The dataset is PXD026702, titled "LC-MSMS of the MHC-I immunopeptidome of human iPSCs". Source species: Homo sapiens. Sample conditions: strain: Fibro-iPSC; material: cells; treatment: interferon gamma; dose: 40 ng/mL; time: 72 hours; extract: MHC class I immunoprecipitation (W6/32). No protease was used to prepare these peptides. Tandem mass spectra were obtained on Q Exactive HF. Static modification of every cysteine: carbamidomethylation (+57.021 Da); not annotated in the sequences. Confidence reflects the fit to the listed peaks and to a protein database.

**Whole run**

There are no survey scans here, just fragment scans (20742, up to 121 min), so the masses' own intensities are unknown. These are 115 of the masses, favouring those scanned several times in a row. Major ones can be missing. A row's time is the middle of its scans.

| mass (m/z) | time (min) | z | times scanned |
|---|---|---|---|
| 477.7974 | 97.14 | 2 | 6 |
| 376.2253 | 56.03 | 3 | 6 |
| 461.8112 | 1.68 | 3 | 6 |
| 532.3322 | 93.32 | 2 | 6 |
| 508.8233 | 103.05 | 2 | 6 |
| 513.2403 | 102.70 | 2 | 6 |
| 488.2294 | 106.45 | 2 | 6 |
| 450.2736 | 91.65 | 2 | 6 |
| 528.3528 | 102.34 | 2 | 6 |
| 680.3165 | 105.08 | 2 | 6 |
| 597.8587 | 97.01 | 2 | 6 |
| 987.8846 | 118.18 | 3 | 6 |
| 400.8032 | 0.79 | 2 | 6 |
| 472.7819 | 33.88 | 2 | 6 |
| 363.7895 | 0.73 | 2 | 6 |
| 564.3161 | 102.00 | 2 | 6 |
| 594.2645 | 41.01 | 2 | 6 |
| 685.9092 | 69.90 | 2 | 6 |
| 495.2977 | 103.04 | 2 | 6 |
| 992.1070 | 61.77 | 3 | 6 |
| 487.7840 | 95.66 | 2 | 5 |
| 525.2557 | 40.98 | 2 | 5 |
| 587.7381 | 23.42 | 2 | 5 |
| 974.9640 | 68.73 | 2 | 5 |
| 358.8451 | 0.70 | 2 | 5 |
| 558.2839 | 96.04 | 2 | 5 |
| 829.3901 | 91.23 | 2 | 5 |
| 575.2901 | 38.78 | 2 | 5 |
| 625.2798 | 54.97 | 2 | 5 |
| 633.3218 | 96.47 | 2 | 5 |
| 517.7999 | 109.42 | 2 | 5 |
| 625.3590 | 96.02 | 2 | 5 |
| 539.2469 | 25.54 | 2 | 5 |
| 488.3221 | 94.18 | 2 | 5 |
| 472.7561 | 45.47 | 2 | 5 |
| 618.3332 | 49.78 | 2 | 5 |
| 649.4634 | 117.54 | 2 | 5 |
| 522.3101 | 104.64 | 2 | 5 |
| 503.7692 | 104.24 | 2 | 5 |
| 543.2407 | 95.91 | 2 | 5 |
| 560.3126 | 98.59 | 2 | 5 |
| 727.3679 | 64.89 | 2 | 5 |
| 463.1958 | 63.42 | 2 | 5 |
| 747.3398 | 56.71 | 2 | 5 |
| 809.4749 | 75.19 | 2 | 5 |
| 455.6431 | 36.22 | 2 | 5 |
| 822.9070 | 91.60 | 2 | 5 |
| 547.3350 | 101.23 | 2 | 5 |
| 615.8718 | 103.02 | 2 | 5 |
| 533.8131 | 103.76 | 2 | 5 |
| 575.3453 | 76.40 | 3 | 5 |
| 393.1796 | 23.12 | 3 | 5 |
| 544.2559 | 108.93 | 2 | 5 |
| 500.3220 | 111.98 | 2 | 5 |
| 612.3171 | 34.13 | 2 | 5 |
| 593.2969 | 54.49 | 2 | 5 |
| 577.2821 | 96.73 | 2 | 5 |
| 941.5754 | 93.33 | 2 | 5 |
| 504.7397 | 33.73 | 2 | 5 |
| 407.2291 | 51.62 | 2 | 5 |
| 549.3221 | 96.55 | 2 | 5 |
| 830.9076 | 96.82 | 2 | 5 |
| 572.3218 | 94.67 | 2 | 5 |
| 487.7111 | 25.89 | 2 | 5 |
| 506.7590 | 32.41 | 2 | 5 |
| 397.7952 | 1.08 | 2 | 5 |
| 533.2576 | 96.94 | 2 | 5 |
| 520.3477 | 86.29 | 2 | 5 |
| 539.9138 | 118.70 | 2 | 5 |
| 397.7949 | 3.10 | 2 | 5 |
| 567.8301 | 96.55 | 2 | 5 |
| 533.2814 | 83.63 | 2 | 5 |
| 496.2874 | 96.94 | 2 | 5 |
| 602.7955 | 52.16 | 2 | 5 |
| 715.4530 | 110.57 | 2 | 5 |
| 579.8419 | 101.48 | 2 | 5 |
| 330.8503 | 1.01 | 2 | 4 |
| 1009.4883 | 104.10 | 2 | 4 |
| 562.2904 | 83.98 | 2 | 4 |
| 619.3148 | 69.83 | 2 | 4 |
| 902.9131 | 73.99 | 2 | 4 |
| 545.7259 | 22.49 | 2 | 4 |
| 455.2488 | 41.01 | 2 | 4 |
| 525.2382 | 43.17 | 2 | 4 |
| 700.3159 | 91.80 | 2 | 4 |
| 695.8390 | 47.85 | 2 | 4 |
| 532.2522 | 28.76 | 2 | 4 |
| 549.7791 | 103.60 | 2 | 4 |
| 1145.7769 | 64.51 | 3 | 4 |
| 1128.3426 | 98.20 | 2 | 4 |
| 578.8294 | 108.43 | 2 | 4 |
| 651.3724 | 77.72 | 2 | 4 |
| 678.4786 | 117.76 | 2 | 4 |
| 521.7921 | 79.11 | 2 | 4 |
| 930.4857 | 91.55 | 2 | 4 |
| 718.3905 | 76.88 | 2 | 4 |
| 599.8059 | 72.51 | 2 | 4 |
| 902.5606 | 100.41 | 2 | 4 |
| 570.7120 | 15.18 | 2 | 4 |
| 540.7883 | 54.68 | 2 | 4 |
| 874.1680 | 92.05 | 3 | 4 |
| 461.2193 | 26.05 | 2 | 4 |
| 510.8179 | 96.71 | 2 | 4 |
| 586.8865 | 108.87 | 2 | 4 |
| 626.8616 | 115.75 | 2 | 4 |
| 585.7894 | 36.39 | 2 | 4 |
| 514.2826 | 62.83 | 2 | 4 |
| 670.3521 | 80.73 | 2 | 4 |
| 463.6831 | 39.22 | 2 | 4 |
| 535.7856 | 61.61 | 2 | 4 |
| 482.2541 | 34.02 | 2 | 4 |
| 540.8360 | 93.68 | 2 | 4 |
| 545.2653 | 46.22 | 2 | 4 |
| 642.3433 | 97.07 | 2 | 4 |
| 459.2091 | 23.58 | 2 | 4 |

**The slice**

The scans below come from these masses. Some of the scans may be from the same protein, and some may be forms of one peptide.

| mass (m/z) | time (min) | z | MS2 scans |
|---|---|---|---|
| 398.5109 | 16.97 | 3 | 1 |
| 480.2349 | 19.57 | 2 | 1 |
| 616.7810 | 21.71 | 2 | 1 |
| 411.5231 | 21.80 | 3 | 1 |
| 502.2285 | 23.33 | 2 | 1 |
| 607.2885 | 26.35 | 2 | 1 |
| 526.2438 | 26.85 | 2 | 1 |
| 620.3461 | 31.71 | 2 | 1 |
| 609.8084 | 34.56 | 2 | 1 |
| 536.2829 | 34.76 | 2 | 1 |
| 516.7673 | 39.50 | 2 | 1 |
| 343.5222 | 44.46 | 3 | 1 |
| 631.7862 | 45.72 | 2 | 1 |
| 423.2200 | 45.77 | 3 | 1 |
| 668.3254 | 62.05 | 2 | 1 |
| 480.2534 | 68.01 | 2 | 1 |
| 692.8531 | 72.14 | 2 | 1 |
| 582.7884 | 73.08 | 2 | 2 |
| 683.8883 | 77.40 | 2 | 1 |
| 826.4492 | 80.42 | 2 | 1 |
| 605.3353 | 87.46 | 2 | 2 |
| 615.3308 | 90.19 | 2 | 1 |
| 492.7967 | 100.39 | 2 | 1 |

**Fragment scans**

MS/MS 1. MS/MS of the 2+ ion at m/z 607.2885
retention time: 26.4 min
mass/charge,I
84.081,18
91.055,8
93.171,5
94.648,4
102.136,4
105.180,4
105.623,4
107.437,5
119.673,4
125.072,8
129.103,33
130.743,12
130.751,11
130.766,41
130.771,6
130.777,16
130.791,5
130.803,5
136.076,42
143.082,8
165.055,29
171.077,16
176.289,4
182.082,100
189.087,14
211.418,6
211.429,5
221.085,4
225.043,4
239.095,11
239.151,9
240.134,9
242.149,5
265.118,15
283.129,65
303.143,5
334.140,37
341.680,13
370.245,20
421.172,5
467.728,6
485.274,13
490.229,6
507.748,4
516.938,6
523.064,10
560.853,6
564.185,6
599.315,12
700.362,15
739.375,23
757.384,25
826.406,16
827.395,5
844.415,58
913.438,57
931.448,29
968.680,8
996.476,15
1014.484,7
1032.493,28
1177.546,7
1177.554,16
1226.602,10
Proposed sequence: KQIDNTGSSTY - firm, 99%
Explained peaks: 84.081 (imm K-NH3), 136.076 (imm Y), 171.077 (internal ST-H2O), 182.082 (y1), 189.087 (internal ST), 239.151 (b2-H2O), 240.134 (b2-NH3), 242.149 (internal QI), 265.118 (y2-H2O), 283.129 (y2), 341.680 (b6-H2O(2+)), 370.245 (b3), 485.274 (b4), 507.748 (b10-H2O(2+)), 599.315 (b5), 700.362 (b6), 739.375 (b7-H2O), 757.384 (b7), 826.406 (b8-H2O), 827.395 (b8-NH3), 844.415 (b8), 913.438 (b9-H2O), 931.448 (b9), 1014.484 (b10-H2O), 1032.493 (b10)

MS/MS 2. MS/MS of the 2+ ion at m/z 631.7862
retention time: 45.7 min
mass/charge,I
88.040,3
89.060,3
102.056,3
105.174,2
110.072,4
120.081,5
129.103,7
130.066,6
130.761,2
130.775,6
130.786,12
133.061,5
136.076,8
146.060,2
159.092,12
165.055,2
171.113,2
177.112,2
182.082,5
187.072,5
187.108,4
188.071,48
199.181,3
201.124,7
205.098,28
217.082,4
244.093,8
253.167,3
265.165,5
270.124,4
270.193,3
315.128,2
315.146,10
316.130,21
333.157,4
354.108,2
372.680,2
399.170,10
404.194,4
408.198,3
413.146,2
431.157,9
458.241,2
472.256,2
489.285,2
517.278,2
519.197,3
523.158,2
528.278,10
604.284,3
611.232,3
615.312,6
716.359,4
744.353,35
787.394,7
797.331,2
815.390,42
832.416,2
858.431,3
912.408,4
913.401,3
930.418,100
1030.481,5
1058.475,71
Proposed sequence: LREESEADQW - firm, 99%
Explained peaks: 88.040 (imm D), 102.056 (imm E), 159.092 (imm W), 187.072 (internal AD), 205.098 (y1), 217.082 (internal ES), 244.093 (internal DQ), 253.167 (b2-NH3), 270.193 (b2), 315.128 (internal ADQ), 315.146 (y2-H2O), 316.130 (y2-NH3), 333.157 (y2), 372.680 (b6(2+)), 408.198 (b7(2+)), 431.157 (y3-NH3), 528.278 (b4), 615.312 (b5), 716.359 (a6), 744.353 (b6), 787.394 (a7), 815.390 (b7), 912.408 (b8-H2O), 930.418 (b8), 1030.481 (a9), 1058.475 (b9)

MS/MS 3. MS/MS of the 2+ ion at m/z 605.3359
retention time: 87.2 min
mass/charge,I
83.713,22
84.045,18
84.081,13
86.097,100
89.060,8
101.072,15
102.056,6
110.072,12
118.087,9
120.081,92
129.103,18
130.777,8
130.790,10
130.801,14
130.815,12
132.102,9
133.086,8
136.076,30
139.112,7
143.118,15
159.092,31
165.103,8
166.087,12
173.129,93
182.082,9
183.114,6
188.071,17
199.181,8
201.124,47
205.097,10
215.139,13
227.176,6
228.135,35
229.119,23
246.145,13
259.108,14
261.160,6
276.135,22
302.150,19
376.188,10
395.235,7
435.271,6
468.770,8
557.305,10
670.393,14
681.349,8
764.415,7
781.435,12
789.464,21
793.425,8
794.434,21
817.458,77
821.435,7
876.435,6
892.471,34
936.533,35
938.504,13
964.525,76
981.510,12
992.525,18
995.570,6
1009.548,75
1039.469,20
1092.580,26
Proposed sequence: SLAERLFFQV - firm, 99%
Explained peaks: 84.045 (imm E-H2O), 86.097 (imm L/I), 101.072 (imm Q), 102.056 (imm E), 118.087 (y1), 120.081 (imm F), 173.129 (a2), 183.114 (b2-H2O), 201.124 (b2), 228.135 (y2-H2O), 229.119 (y2-NH3), 246.145 (y2), 261.160 (internal LF), 276.135 (internal FQ), 376.188 (y3-NH3), 557.305 (b5), 670.393 (b6), 789.464 (a7), 817.458 (b7), 936.533 (a8), 938.504 (y7), 964.525 (b8), 992.525 (y8-NH3), 1009.548 (y8), 1092.580 (b9)

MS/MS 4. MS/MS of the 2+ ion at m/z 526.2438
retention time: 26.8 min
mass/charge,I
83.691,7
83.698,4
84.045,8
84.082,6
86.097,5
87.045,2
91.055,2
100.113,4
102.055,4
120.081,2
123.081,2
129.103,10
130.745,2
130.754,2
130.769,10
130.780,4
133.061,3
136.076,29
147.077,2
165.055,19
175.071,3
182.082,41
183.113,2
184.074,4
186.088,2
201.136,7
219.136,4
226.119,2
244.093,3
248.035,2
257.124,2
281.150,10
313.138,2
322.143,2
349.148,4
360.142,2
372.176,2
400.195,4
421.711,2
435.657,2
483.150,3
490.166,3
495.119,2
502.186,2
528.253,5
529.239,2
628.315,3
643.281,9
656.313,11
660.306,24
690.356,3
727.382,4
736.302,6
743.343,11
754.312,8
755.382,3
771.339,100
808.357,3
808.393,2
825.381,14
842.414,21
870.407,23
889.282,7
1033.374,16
Proposed sequence: DQREGGQVY - firm, 99%
Explained peaks: 84.045 (imm E-H2O), 102.055 (imm E), 136.076 (imm Y), 182.082 (y1), 186.088 (internal GQ), 244.093 (b2), 281.150 (y2), 313.138 (b6-H2O(2+)), 322.143 (b6(2+)), 400.195 (b3), 529.239 (b4), 643.281 (b6), 743.343 (a7), 754.312 (b7-NH3), 771.339 (b7), 808.393 (y7), 842.414 (a8), 870.407 (b8)

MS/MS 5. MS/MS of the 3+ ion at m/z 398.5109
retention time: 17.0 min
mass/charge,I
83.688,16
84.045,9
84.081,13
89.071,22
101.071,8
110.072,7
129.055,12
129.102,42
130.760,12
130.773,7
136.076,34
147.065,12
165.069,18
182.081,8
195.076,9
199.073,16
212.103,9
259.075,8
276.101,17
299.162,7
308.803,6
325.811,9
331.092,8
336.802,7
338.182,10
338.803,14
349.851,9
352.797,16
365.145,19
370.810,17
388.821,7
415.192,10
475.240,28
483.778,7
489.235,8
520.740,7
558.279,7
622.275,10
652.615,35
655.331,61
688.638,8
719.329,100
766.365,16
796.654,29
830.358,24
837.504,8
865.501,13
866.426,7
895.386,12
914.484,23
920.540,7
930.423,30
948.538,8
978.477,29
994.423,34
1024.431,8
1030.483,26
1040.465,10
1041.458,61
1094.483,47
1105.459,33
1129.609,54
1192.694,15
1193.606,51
Proposed sequence: no reliable match

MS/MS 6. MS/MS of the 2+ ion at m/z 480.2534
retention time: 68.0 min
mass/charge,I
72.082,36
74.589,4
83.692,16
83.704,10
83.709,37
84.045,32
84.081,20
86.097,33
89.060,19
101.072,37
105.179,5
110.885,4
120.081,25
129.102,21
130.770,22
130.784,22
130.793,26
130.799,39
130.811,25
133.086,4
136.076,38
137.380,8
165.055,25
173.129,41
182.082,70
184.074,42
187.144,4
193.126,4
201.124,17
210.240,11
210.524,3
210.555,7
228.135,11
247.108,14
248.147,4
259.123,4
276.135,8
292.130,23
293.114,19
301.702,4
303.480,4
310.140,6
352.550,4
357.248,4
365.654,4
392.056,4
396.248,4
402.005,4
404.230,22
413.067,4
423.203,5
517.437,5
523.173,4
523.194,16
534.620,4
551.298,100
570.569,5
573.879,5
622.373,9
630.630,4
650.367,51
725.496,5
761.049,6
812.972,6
Proposed sequence: KGFAFVQY - good, 85%; or something unlisted - speculative, 15%
Explained peaks: 72.082 (imm V), 84.045 (imm Q-NH3), 84.081 (imm K-NH3), 101.072 (imm Q), 120.081 (imm F), 136.076 (imm Y), 182.082 (y1), 276.135 (internal GFA), 292.130 (y2-H2O), 293.114 (y2-NH3), 310.140 (y2), 404.230 (b4), 423.203 (internal GFAF), 551.298 (b5), 622.373 (a6), 650.367 (b6)

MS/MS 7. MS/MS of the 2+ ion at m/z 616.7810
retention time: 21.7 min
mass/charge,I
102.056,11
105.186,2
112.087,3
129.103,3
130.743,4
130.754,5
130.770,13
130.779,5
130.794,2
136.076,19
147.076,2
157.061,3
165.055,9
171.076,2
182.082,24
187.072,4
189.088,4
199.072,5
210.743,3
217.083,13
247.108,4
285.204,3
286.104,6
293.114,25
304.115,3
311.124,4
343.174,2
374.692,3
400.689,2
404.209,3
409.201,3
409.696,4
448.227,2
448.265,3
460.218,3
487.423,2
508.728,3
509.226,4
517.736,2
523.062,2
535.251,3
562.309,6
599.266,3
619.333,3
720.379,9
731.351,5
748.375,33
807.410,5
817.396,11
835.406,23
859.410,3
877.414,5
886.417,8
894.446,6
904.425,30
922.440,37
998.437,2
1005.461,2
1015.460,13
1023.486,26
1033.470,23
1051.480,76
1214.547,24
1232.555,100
Proposed sequence: RKYNGESSEY - firm, 99%
Explained peaks: 102.056 (imm E), 112.087 (imm R-NH3), 136.076 (imm Y), 182.082 (y1), 187.072 (internal GE), 189.088 (internal ES-CO), 199.072 (internal ES-H2O), 217.083 (internal ES), 285.204 (b2), 286.104 (internal ESS-H2O), 293.114 (y2-H2O), 304.115 (internal ESS), 311.124 (y2), 374.692 (b6(2+)), 409.201 (b7-H2O(2+)), 409.696 (b7-NH3(2+)), 448.265 (b3), 517.736 (b9-NH3(2+)), 562.309 (b4), 619.333 (b5), 720.379 (a6), 731.351 (b6-NH3), 748.375 (b6), 807.410 (a7), 817.396 (b7-H2O), 835.406 (b7), 894.446 (a8), 904.425 (b8-H2O), 922.440 (b8), 1023.486 (a9), 1033.470 (b9-H2O), 1051.480 (b9), 1232.555 (p)

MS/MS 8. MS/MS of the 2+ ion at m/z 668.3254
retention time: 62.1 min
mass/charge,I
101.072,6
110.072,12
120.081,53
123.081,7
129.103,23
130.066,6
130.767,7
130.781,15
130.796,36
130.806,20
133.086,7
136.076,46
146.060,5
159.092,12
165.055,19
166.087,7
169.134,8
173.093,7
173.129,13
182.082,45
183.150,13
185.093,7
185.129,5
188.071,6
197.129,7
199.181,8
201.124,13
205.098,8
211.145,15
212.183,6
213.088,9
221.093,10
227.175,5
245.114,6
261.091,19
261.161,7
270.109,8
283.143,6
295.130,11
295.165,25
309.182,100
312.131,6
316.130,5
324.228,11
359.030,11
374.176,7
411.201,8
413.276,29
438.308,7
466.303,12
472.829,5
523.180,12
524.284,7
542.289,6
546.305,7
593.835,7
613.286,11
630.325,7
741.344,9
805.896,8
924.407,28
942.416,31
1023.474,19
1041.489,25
Proposed sequence: ATDPDLGAGGSVLY - good, 90%
Explained peaks: 136.076 (imm Y), 173.093 (b2), 182.082 (y1), 270.109 (b3-H2O), 295.165 (y2), 613.286 (b6), 741.344 (b8), 924.407 (b11-H2O), 942.416 (b11), 1023.474 (b12-H2O), 1041.489 (b12)

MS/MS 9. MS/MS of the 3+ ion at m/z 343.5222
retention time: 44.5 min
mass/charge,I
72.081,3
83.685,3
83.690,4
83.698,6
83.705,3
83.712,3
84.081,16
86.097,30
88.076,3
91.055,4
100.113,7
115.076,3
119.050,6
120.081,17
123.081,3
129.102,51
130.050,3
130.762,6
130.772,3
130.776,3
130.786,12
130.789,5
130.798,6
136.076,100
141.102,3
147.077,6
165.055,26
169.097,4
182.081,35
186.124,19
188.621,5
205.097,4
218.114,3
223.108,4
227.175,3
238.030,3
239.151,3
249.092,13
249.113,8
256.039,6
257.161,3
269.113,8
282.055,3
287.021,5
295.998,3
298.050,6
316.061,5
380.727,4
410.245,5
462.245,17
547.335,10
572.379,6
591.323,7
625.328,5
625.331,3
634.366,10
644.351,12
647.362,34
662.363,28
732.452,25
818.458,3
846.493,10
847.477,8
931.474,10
Proposed sequence: GKAFSRISY - fair, 70%; or GKAFIRSSY - speculative, 25%
More than one sequence is compatible with the scan.
Explained peaks (top candidate): 84.081 (imm K-NH3), 86.097 (imm L/I), 120.081 (b3-H2O(2+)), 136.076 (imm Y), 169.097 (b2-NH3), 182.081 (y1), 186.124 (b2), 239.151 (b3-H2O), 257.161 (b3), 269.113 (y2), 380.727 (b7(2+)), 462.245 (internal AFSR), 625.331 (y5), 647.362 (b6), 847.477 (b8)

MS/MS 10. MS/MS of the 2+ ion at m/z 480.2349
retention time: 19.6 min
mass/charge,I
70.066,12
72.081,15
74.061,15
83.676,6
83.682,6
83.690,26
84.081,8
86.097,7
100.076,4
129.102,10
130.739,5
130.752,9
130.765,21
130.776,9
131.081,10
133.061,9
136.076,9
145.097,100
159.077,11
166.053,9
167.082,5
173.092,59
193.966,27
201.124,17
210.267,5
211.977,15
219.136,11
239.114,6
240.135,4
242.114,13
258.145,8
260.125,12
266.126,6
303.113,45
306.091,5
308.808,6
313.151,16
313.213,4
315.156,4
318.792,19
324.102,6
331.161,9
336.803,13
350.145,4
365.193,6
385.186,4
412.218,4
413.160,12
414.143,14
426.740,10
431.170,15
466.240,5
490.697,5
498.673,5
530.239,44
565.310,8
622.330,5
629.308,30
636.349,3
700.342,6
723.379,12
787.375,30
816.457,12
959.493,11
Proposed sequence: TASAVVQHM[Oxidation] - firm, 99%
Explained peaks: 72.081 (imm V), 74.061 (a1), 131.081 (internal AS-CO), 145.097 (a2), 159.077 (internal AS), 166.053 (y1), 173.092 (b2), 239.114 (y2-CH4SO), 240.135 (internal SAV-H2O), 242.114 (b3-H2O), 258.145 (internal SAV), 260.125 (b3), 266.126 (internal QH), 303.113 (y2), 313.151 (b4-H2O), 315.156 (y5(2+)), 331.161 (b4), 365.193 (internal VQH), 385.186 (y7-H2O(2+)), 412.218 (b5-H2O), 413.160 (y3-H2O), 414.143 (y3-NH3), 431.170 (y3), 466.240 (y4-CH4SO), 530.239 (y4), 565.310 (y5-CH4SO), 629.308 (y5), 636.349 (y6-CH4SO), 700.342 (y6), 723.379 (y7-CH4SO), 787.375 (y7)

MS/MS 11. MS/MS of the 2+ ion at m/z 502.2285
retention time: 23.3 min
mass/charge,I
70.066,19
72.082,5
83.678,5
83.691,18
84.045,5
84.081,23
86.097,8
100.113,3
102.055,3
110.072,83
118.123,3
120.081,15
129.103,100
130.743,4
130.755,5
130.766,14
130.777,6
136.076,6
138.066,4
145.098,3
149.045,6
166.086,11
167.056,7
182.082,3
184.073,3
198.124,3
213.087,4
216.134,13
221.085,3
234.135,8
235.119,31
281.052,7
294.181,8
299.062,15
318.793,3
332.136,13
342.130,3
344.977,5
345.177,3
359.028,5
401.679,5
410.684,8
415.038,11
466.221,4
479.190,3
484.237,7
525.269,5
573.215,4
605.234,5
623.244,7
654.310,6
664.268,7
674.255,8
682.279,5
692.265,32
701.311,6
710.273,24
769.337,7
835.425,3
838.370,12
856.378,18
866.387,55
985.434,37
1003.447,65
Proposed sequence: HPDESGSKF - firm, 99%
Explained peaks: 70.066 (imm P), 84.045 (imm E-H2O), 84.081 (imm K-NH3), 102.055 (imm E), 110.072 (imm H), 120.081 (imm F), 166.086 (y1), 198.124 (internal SK-H2O), 213.087 (internal PD), 216.134 (internal SK), 235.119 (b2), 294.181 (y2), 332.136 (b3-H2O), 342.130 (internal PDE), 410.684 (b8-H2O(2+)), 479.190 (b4), 525.269 (y5), 573.215 (internal PDESGS), 605.234 (b6-H2O), 623.244 (b6), 654.310 (y6), 682.279 (a7), 692.265 (b7-H2O), 710.273 (b7), 769.337 (y7), 838.370 (b8), 866.387 (y8), 1003.447 (p)

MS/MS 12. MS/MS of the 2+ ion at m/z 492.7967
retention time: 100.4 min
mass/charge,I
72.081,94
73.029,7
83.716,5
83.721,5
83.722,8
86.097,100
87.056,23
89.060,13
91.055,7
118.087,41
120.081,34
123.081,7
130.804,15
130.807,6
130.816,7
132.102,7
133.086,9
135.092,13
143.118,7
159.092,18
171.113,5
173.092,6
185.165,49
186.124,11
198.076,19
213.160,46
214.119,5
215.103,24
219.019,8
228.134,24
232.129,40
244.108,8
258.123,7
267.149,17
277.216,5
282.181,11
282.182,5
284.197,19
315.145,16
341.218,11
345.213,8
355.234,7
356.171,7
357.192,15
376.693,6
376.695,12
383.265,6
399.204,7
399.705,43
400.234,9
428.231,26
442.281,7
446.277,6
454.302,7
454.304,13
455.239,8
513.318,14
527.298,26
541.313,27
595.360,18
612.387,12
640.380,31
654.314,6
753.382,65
Proposed sequence: VLAWGLLNV - firm, 99%
Explained peaks: 72.081 (imm V), 86.097 (imm L/I), 87.056 (imm N), 118.087 (y1), 143.118 (internal GL-CO), 159.092 (imm W), 171.113 (internal GL), 185.165 (a2), 213.160 (b2), 214.119 (y2-H2O), 215.103 (y2-NH3), 228.134 (internal LN), 232.129 (y2), 244.108 (internal WG), 258.123 (internal AW), 284.197 (b3), 315.145 (internal AWG), 341.218 (internal LLN), 345.213 (y3), 357.192 (internal WGL), 428.231 (internal LAWG), 527.298 (b5), 612.387 (a6), 640.380 (b6)

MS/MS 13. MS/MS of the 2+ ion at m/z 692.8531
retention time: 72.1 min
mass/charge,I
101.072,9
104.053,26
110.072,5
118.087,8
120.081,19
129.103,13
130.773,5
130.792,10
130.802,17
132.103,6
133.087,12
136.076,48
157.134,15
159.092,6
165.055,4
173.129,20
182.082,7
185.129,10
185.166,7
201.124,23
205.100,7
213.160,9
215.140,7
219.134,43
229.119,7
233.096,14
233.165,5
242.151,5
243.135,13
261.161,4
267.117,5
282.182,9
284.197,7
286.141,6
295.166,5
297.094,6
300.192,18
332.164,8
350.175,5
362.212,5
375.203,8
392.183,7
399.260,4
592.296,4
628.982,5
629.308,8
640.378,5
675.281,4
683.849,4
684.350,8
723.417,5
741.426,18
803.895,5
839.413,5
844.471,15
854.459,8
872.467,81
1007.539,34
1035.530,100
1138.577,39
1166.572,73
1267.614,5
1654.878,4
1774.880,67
Proposed sequence: RLLQETMYMTV - firm, 99%
Explained peaks: 101.072 (imm Q), 104.053 (imm M), 118.087 (y1), 136.076 (imm Y), 201.124 (y2-H2O), 205.100 (internal TM-CO), 219.134 (y2), 233.096 (internal TM), 242.151 (internal LQ), 332.164 (y3-H2O), 350.175 (y3), 362.212 (b6-H2O(2+)), 640.378 (b5), 683.849 (p-H2O(2+)), 723.417 (b6-H2O), 741.426 (b6), 844.471 (a7), 854.459 (b7-H2O), 872.467 (b7), 1007.539 (a8), 1035.530 (b8), 1138.577 (a9), 1166.572 (b9), 1267.614 (b10)

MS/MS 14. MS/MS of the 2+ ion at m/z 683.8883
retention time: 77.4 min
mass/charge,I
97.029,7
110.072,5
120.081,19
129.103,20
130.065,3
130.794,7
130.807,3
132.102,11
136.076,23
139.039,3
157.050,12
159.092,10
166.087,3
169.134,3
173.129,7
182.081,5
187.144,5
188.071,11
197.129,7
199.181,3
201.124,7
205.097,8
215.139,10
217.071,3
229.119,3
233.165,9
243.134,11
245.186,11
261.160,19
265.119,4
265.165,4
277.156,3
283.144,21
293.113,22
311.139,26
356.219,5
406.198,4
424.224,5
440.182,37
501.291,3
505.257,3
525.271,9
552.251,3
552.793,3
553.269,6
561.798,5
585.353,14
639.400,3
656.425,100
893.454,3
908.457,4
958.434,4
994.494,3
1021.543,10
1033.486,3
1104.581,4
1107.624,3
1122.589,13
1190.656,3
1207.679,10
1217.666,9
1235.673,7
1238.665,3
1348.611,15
Proposed sequence: KMYEKIDLTLL - firm, 99%
Explained peaks: 132.102 (y1), 136.076 (imm Y), 245.186 (y2), 552.251 (b4), 552.793 (b9-H2O(2+)), 561.798 (b9(2+)), 908.457 (b7), 1021.543 (b8), 1104.581 (b9-H2O), 1107.624 (y9), 1122.589 (b9), 1207.679 (a10), 1217.666 (b10-H2O), 1235.673 (b10), 1238.665 (y10)

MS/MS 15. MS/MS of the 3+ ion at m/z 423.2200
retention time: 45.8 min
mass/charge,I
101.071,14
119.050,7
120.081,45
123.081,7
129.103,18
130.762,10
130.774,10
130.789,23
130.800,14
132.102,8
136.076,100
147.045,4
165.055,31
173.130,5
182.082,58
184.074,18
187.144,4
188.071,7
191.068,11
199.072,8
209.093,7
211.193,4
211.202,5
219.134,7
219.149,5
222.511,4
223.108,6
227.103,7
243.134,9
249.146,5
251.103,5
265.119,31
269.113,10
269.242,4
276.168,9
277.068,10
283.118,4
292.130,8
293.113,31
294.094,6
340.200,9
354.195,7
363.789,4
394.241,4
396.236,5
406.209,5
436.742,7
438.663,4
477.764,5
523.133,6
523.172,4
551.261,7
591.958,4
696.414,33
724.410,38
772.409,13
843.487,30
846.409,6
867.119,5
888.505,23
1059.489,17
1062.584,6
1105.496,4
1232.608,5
Proposed sequence: RKPDQVFQSY - good, 90%
Explained peaks: 101.071 (imm Q), 120.081 (imm F), 136.076 (imm Y), 182.082 (y1), 249.146 (b4(2+)), 251.103 (y2-H2O), 269.113 (y2), 354.195 (b6-NH3(2+)), 696.414 (a6), 724.410 (b6)

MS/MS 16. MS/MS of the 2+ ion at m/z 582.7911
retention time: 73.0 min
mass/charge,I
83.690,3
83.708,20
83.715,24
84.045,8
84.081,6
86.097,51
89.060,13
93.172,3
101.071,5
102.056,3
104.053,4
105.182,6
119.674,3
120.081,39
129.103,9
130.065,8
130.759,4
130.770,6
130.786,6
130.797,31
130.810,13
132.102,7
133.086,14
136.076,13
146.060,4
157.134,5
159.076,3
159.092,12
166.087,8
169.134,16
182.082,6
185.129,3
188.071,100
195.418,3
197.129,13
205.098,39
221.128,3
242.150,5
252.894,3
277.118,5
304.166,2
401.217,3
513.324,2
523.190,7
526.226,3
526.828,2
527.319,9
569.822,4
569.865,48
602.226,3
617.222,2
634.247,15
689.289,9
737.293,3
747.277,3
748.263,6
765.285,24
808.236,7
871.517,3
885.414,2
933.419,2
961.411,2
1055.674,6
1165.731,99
Proposed sequence: no confident match

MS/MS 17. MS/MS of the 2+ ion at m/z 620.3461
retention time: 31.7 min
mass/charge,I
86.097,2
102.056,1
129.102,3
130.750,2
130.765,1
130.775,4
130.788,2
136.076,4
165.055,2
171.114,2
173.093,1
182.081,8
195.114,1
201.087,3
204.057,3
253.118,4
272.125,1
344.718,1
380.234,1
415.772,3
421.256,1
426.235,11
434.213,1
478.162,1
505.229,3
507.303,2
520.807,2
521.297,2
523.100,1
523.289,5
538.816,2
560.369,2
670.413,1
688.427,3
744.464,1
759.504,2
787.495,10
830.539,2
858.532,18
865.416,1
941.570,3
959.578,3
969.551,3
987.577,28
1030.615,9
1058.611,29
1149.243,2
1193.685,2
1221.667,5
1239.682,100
Proposed sequence: RKFKQVAEAY - firm, 99%
Explained peaks: 102.056 (imm E), 136.076 (imm Y), 182.081 (y1), 253.118 (y2), 272.125 (internal AEA), 344.718 (b5(2+)), 421.256 (b7-NH3(2+)), 520.807 (b9-H2O(2+)), 521.297 (b9-NH3(2+)), 560.369 (b4), 670.413 (b5-H2O), 688.427 (b5), 759.504 (a6), 787.495 (b6), 830.539 (a7), 858.532 (b7), 959.578 (a8), 987.577 (b8), 1030.615 (a9), 1058.611 (b9), 1239.682 (p)

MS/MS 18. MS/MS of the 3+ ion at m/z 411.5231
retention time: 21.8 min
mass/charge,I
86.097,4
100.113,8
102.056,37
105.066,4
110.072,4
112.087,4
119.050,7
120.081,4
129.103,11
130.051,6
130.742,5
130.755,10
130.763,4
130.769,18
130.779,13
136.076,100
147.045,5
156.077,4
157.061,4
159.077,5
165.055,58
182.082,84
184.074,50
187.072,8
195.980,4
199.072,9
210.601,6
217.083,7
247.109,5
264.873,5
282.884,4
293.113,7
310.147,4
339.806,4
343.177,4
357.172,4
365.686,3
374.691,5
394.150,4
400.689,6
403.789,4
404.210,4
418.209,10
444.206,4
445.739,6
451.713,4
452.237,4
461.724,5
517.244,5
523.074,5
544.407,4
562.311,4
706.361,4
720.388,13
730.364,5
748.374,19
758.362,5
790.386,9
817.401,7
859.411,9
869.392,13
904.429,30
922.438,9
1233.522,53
Same neutral mass as scan 7, in a different charge state and at about the same time. The peaks in common include that scan's b4, b6, b6(2+), b8 and y1.
Proposed sequence: RKYNGESSEY - firm, 99%
Explained peaks: 102.056 (imm E), 112.087 (imm R-NH3), 136.076 (imm Y), 182.082 (y1), 293.113 (y2-H2O), 365.686 (b6-H2O(2+)), 374.691 (b6(2+)), 418.209 (b7(2+)), 461.724 (b8(2+)), 517.244 (b9-H2O(2+)), 562.311 (b4), 730.364 (b6-H2O), 748.374 (b6), 817.401 (b7-H2O), 904.429 (b8-H2O), 922.438 (b8)

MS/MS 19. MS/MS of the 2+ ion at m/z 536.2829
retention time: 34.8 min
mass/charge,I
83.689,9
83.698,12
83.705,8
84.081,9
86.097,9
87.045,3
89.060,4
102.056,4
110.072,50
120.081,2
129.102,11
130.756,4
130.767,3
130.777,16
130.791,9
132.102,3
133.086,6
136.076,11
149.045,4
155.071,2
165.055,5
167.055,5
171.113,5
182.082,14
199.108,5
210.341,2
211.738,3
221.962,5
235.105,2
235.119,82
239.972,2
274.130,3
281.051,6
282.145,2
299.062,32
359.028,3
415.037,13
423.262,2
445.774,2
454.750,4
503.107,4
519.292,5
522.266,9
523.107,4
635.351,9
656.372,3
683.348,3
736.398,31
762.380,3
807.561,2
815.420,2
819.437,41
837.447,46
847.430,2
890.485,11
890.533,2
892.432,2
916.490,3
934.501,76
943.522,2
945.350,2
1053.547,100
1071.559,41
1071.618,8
Proposed sequence: HPTTISPRY - firm, 99%
Explained peaks: 86.097 (imm L/I), 110.072 (imm H), 136.076 (imm Y), 171.113 (internal PT-CO), 182.082 (y1), 199.108 (internal PT), 235.119 (b2), 522.266 (y4), 635.351 (y5), 736.398 (y6), 819.437 (y7-H2O), 837.447 (y7), 890.485 (b8), 916.490 (y8-H2O), 934.501 (y8), 1071.559 (p)

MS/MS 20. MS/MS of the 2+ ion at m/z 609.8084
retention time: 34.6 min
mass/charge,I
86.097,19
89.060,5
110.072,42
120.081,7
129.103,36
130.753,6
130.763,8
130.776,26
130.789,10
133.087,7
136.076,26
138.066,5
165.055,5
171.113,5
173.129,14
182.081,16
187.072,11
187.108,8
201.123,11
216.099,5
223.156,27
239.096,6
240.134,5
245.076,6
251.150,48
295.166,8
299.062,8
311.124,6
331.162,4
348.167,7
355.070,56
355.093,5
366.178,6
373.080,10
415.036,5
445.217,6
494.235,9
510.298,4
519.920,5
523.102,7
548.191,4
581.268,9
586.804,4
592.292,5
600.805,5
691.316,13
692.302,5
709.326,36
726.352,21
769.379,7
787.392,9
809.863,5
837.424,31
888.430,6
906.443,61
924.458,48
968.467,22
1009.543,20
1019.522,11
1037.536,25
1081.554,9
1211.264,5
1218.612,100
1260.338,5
Proposed sequence: HLDQSQKSLY - firm, 99%
Explained peaks: 86.097 (imm L/I), 110.072 (imm H), 136.076 (imm Y), 173.129 (internal SL-CO), 182.081 (y1), 201.123 (internal SL), 216.099 (internal QS), 223.156 (a2), 251.150 (b2), 295.166 (y2), 348.167 (b3-H2O), 366.178 (b3), 494.235 (b4), 510.298 (y4), 581.268 (b5), 600.805 (p-H2O(2+)), 691.316 (b6-H2O), 692.302 (b6-NH3), 709.326 (b6), 837.424 (b7), 906.443 (b8-H2O), 924.458 (b8), 968.467 (y8), 1009.543 (a9), 1019.522 (b9-H2O), 1037.536 (b9), 1081.554 (y9), 1218.612 (p)

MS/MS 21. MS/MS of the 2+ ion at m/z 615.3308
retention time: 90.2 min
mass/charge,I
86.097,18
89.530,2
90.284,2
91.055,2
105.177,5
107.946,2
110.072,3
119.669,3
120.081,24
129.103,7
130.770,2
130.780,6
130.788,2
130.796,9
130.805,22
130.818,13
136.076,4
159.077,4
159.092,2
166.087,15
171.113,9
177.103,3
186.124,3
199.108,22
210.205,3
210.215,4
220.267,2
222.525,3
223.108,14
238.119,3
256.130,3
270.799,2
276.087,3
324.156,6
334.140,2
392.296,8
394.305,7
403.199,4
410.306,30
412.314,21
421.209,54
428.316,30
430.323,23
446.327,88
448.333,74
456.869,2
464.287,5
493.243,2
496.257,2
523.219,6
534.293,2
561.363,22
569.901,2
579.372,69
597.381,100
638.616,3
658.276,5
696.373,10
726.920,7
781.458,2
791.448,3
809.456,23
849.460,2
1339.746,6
Proposed sequence: GKYFSLIPTGF - firm, 99%
Explained peaks: 86.097 (imm L/I), 120.081 (imm F), 136.076 (imm Y), 166.087 (y1), 186.124 (b2), 223.108 (y2), 238.119 (internal PTG-H2O), 256.130 (internal PTG), 324.156 (y3), 403.199 (y4-H2O), 421.209 (y4), 496.257 (b4), 534.293 (y5), 696.373 (b6), 781.458 (a7), 791.448 (b7-H2O), 809.456 (b7)

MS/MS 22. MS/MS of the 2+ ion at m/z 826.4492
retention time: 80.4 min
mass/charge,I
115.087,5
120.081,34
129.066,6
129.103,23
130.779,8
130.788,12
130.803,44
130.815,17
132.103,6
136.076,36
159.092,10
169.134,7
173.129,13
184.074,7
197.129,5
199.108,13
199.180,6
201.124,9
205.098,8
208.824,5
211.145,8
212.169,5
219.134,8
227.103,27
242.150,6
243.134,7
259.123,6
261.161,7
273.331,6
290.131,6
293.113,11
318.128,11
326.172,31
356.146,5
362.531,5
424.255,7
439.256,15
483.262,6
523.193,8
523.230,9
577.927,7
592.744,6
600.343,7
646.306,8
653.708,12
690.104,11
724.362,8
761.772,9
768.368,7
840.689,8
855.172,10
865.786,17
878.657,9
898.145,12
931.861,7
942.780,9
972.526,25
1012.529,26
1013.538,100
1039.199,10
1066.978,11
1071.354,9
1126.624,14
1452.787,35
Proposed sequence: unidentified

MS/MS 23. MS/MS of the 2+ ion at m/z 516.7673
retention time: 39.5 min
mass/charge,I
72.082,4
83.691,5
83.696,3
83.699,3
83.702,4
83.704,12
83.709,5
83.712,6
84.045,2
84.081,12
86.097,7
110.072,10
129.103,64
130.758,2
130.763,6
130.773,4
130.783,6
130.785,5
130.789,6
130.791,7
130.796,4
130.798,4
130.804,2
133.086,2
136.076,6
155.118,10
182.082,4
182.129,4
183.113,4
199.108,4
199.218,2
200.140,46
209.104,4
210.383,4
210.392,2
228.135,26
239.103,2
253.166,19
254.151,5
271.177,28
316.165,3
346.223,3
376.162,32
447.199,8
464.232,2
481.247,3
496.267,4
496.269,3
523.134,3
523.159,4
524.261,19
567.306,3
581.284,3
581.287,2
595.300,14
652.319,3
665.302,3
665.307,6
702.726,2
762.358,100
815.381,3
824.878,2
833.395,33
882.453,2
Proposed sequence: AKAPFAAHGY - firm, 99%
Explained peaks: 84.081 (imm K-NH3), 110.072 (imm H), 136.076 (imm Y), 182.082 (y1), 182.129 (b2-H2O), 183.113 (b2-NH3), 200.140 (b2), 209.104 (internal AH), 239.103 (y2), 253.166 (b3-H2O), 254.151 (b3-NH3), 271.177 (b3), 316.165 (internal APF), 376.162 (y3), 447.199 (y4), 481.247 (y9(2+)), 524.261 (internal PFAAH), 581.284 (internal PFAAHG), 665.302 (y6), 762.358 (y7), 833.395 (y8)

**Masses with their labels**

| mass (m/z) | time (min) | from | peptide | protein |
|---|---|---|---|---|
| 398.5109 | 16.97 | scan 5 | unknown | - |
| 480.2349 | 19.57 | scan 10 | TASAVVQHM[Oxidation] | SF3B1 |
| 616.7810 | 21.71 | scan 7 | RKYNGESSEY | CECR2 |
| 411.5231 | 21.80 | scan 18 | RKYNGESSEY | CECR2 |
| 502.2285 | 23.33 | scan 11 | HPDESGSKF | POLE2 |
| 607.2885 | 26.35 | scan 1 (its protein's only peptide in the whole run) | KQIDNTGSSTY | ZDHHC18 (rests on one peptide) |
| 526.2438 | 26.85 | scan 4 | DQREGGQVY | PSMB9 |
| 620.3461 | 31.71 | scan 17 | RKFKQVAEAY | DNAJB6 |
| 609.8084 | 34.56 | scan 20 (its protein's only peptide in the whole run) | HLDQSQKSLY | ZKSCAN5 (rests on one peptide) |
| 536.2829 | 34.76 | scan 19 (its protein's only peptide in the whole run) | HPTTISPRY | GTPBP1 (rests on one peptide) |
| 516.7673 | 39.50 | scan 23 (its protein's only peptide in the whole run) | AKAPFAAHGY | PSMB2 (rests on one peptide) |
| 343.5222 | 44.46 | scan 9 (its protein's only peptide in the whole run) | GKAFSRISY (uncertain) | ZNF791 (or a close relative), if the peptide is right (rests on one peptide) |
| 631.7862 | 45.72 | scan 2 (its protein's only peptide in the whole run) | LREESEADQW | UQCC4 (rests on one peptide) |
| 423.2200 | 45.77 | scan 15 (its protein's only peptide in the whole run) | RKPDQVFQSY | USP47 (rests on one peptide) |
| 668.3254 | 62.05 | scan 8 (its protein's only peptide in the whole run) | ATDPDLGAGGSVLY | CDH23 (rests on one peptide) |
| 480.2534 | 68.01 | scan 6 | KGFAFVQY | HNRNPC (or a close relative) |
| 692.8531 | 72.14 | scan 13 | RLLQETMYMTV | CCNB1 |
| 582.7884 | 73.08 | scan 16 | unknown | - |
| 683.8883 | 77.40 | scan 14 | KMYEKIDLTLL | PRPF8 |
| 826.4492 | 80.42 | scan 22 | unknown | - |
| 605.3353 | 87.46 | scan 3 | SLAERLFFQV | NAT8L |
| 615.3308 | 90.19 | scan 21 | GKYFSLIPTGF | ETNK1 |
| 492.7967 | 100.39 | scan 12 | VLAWGLLNV | TMEM209 |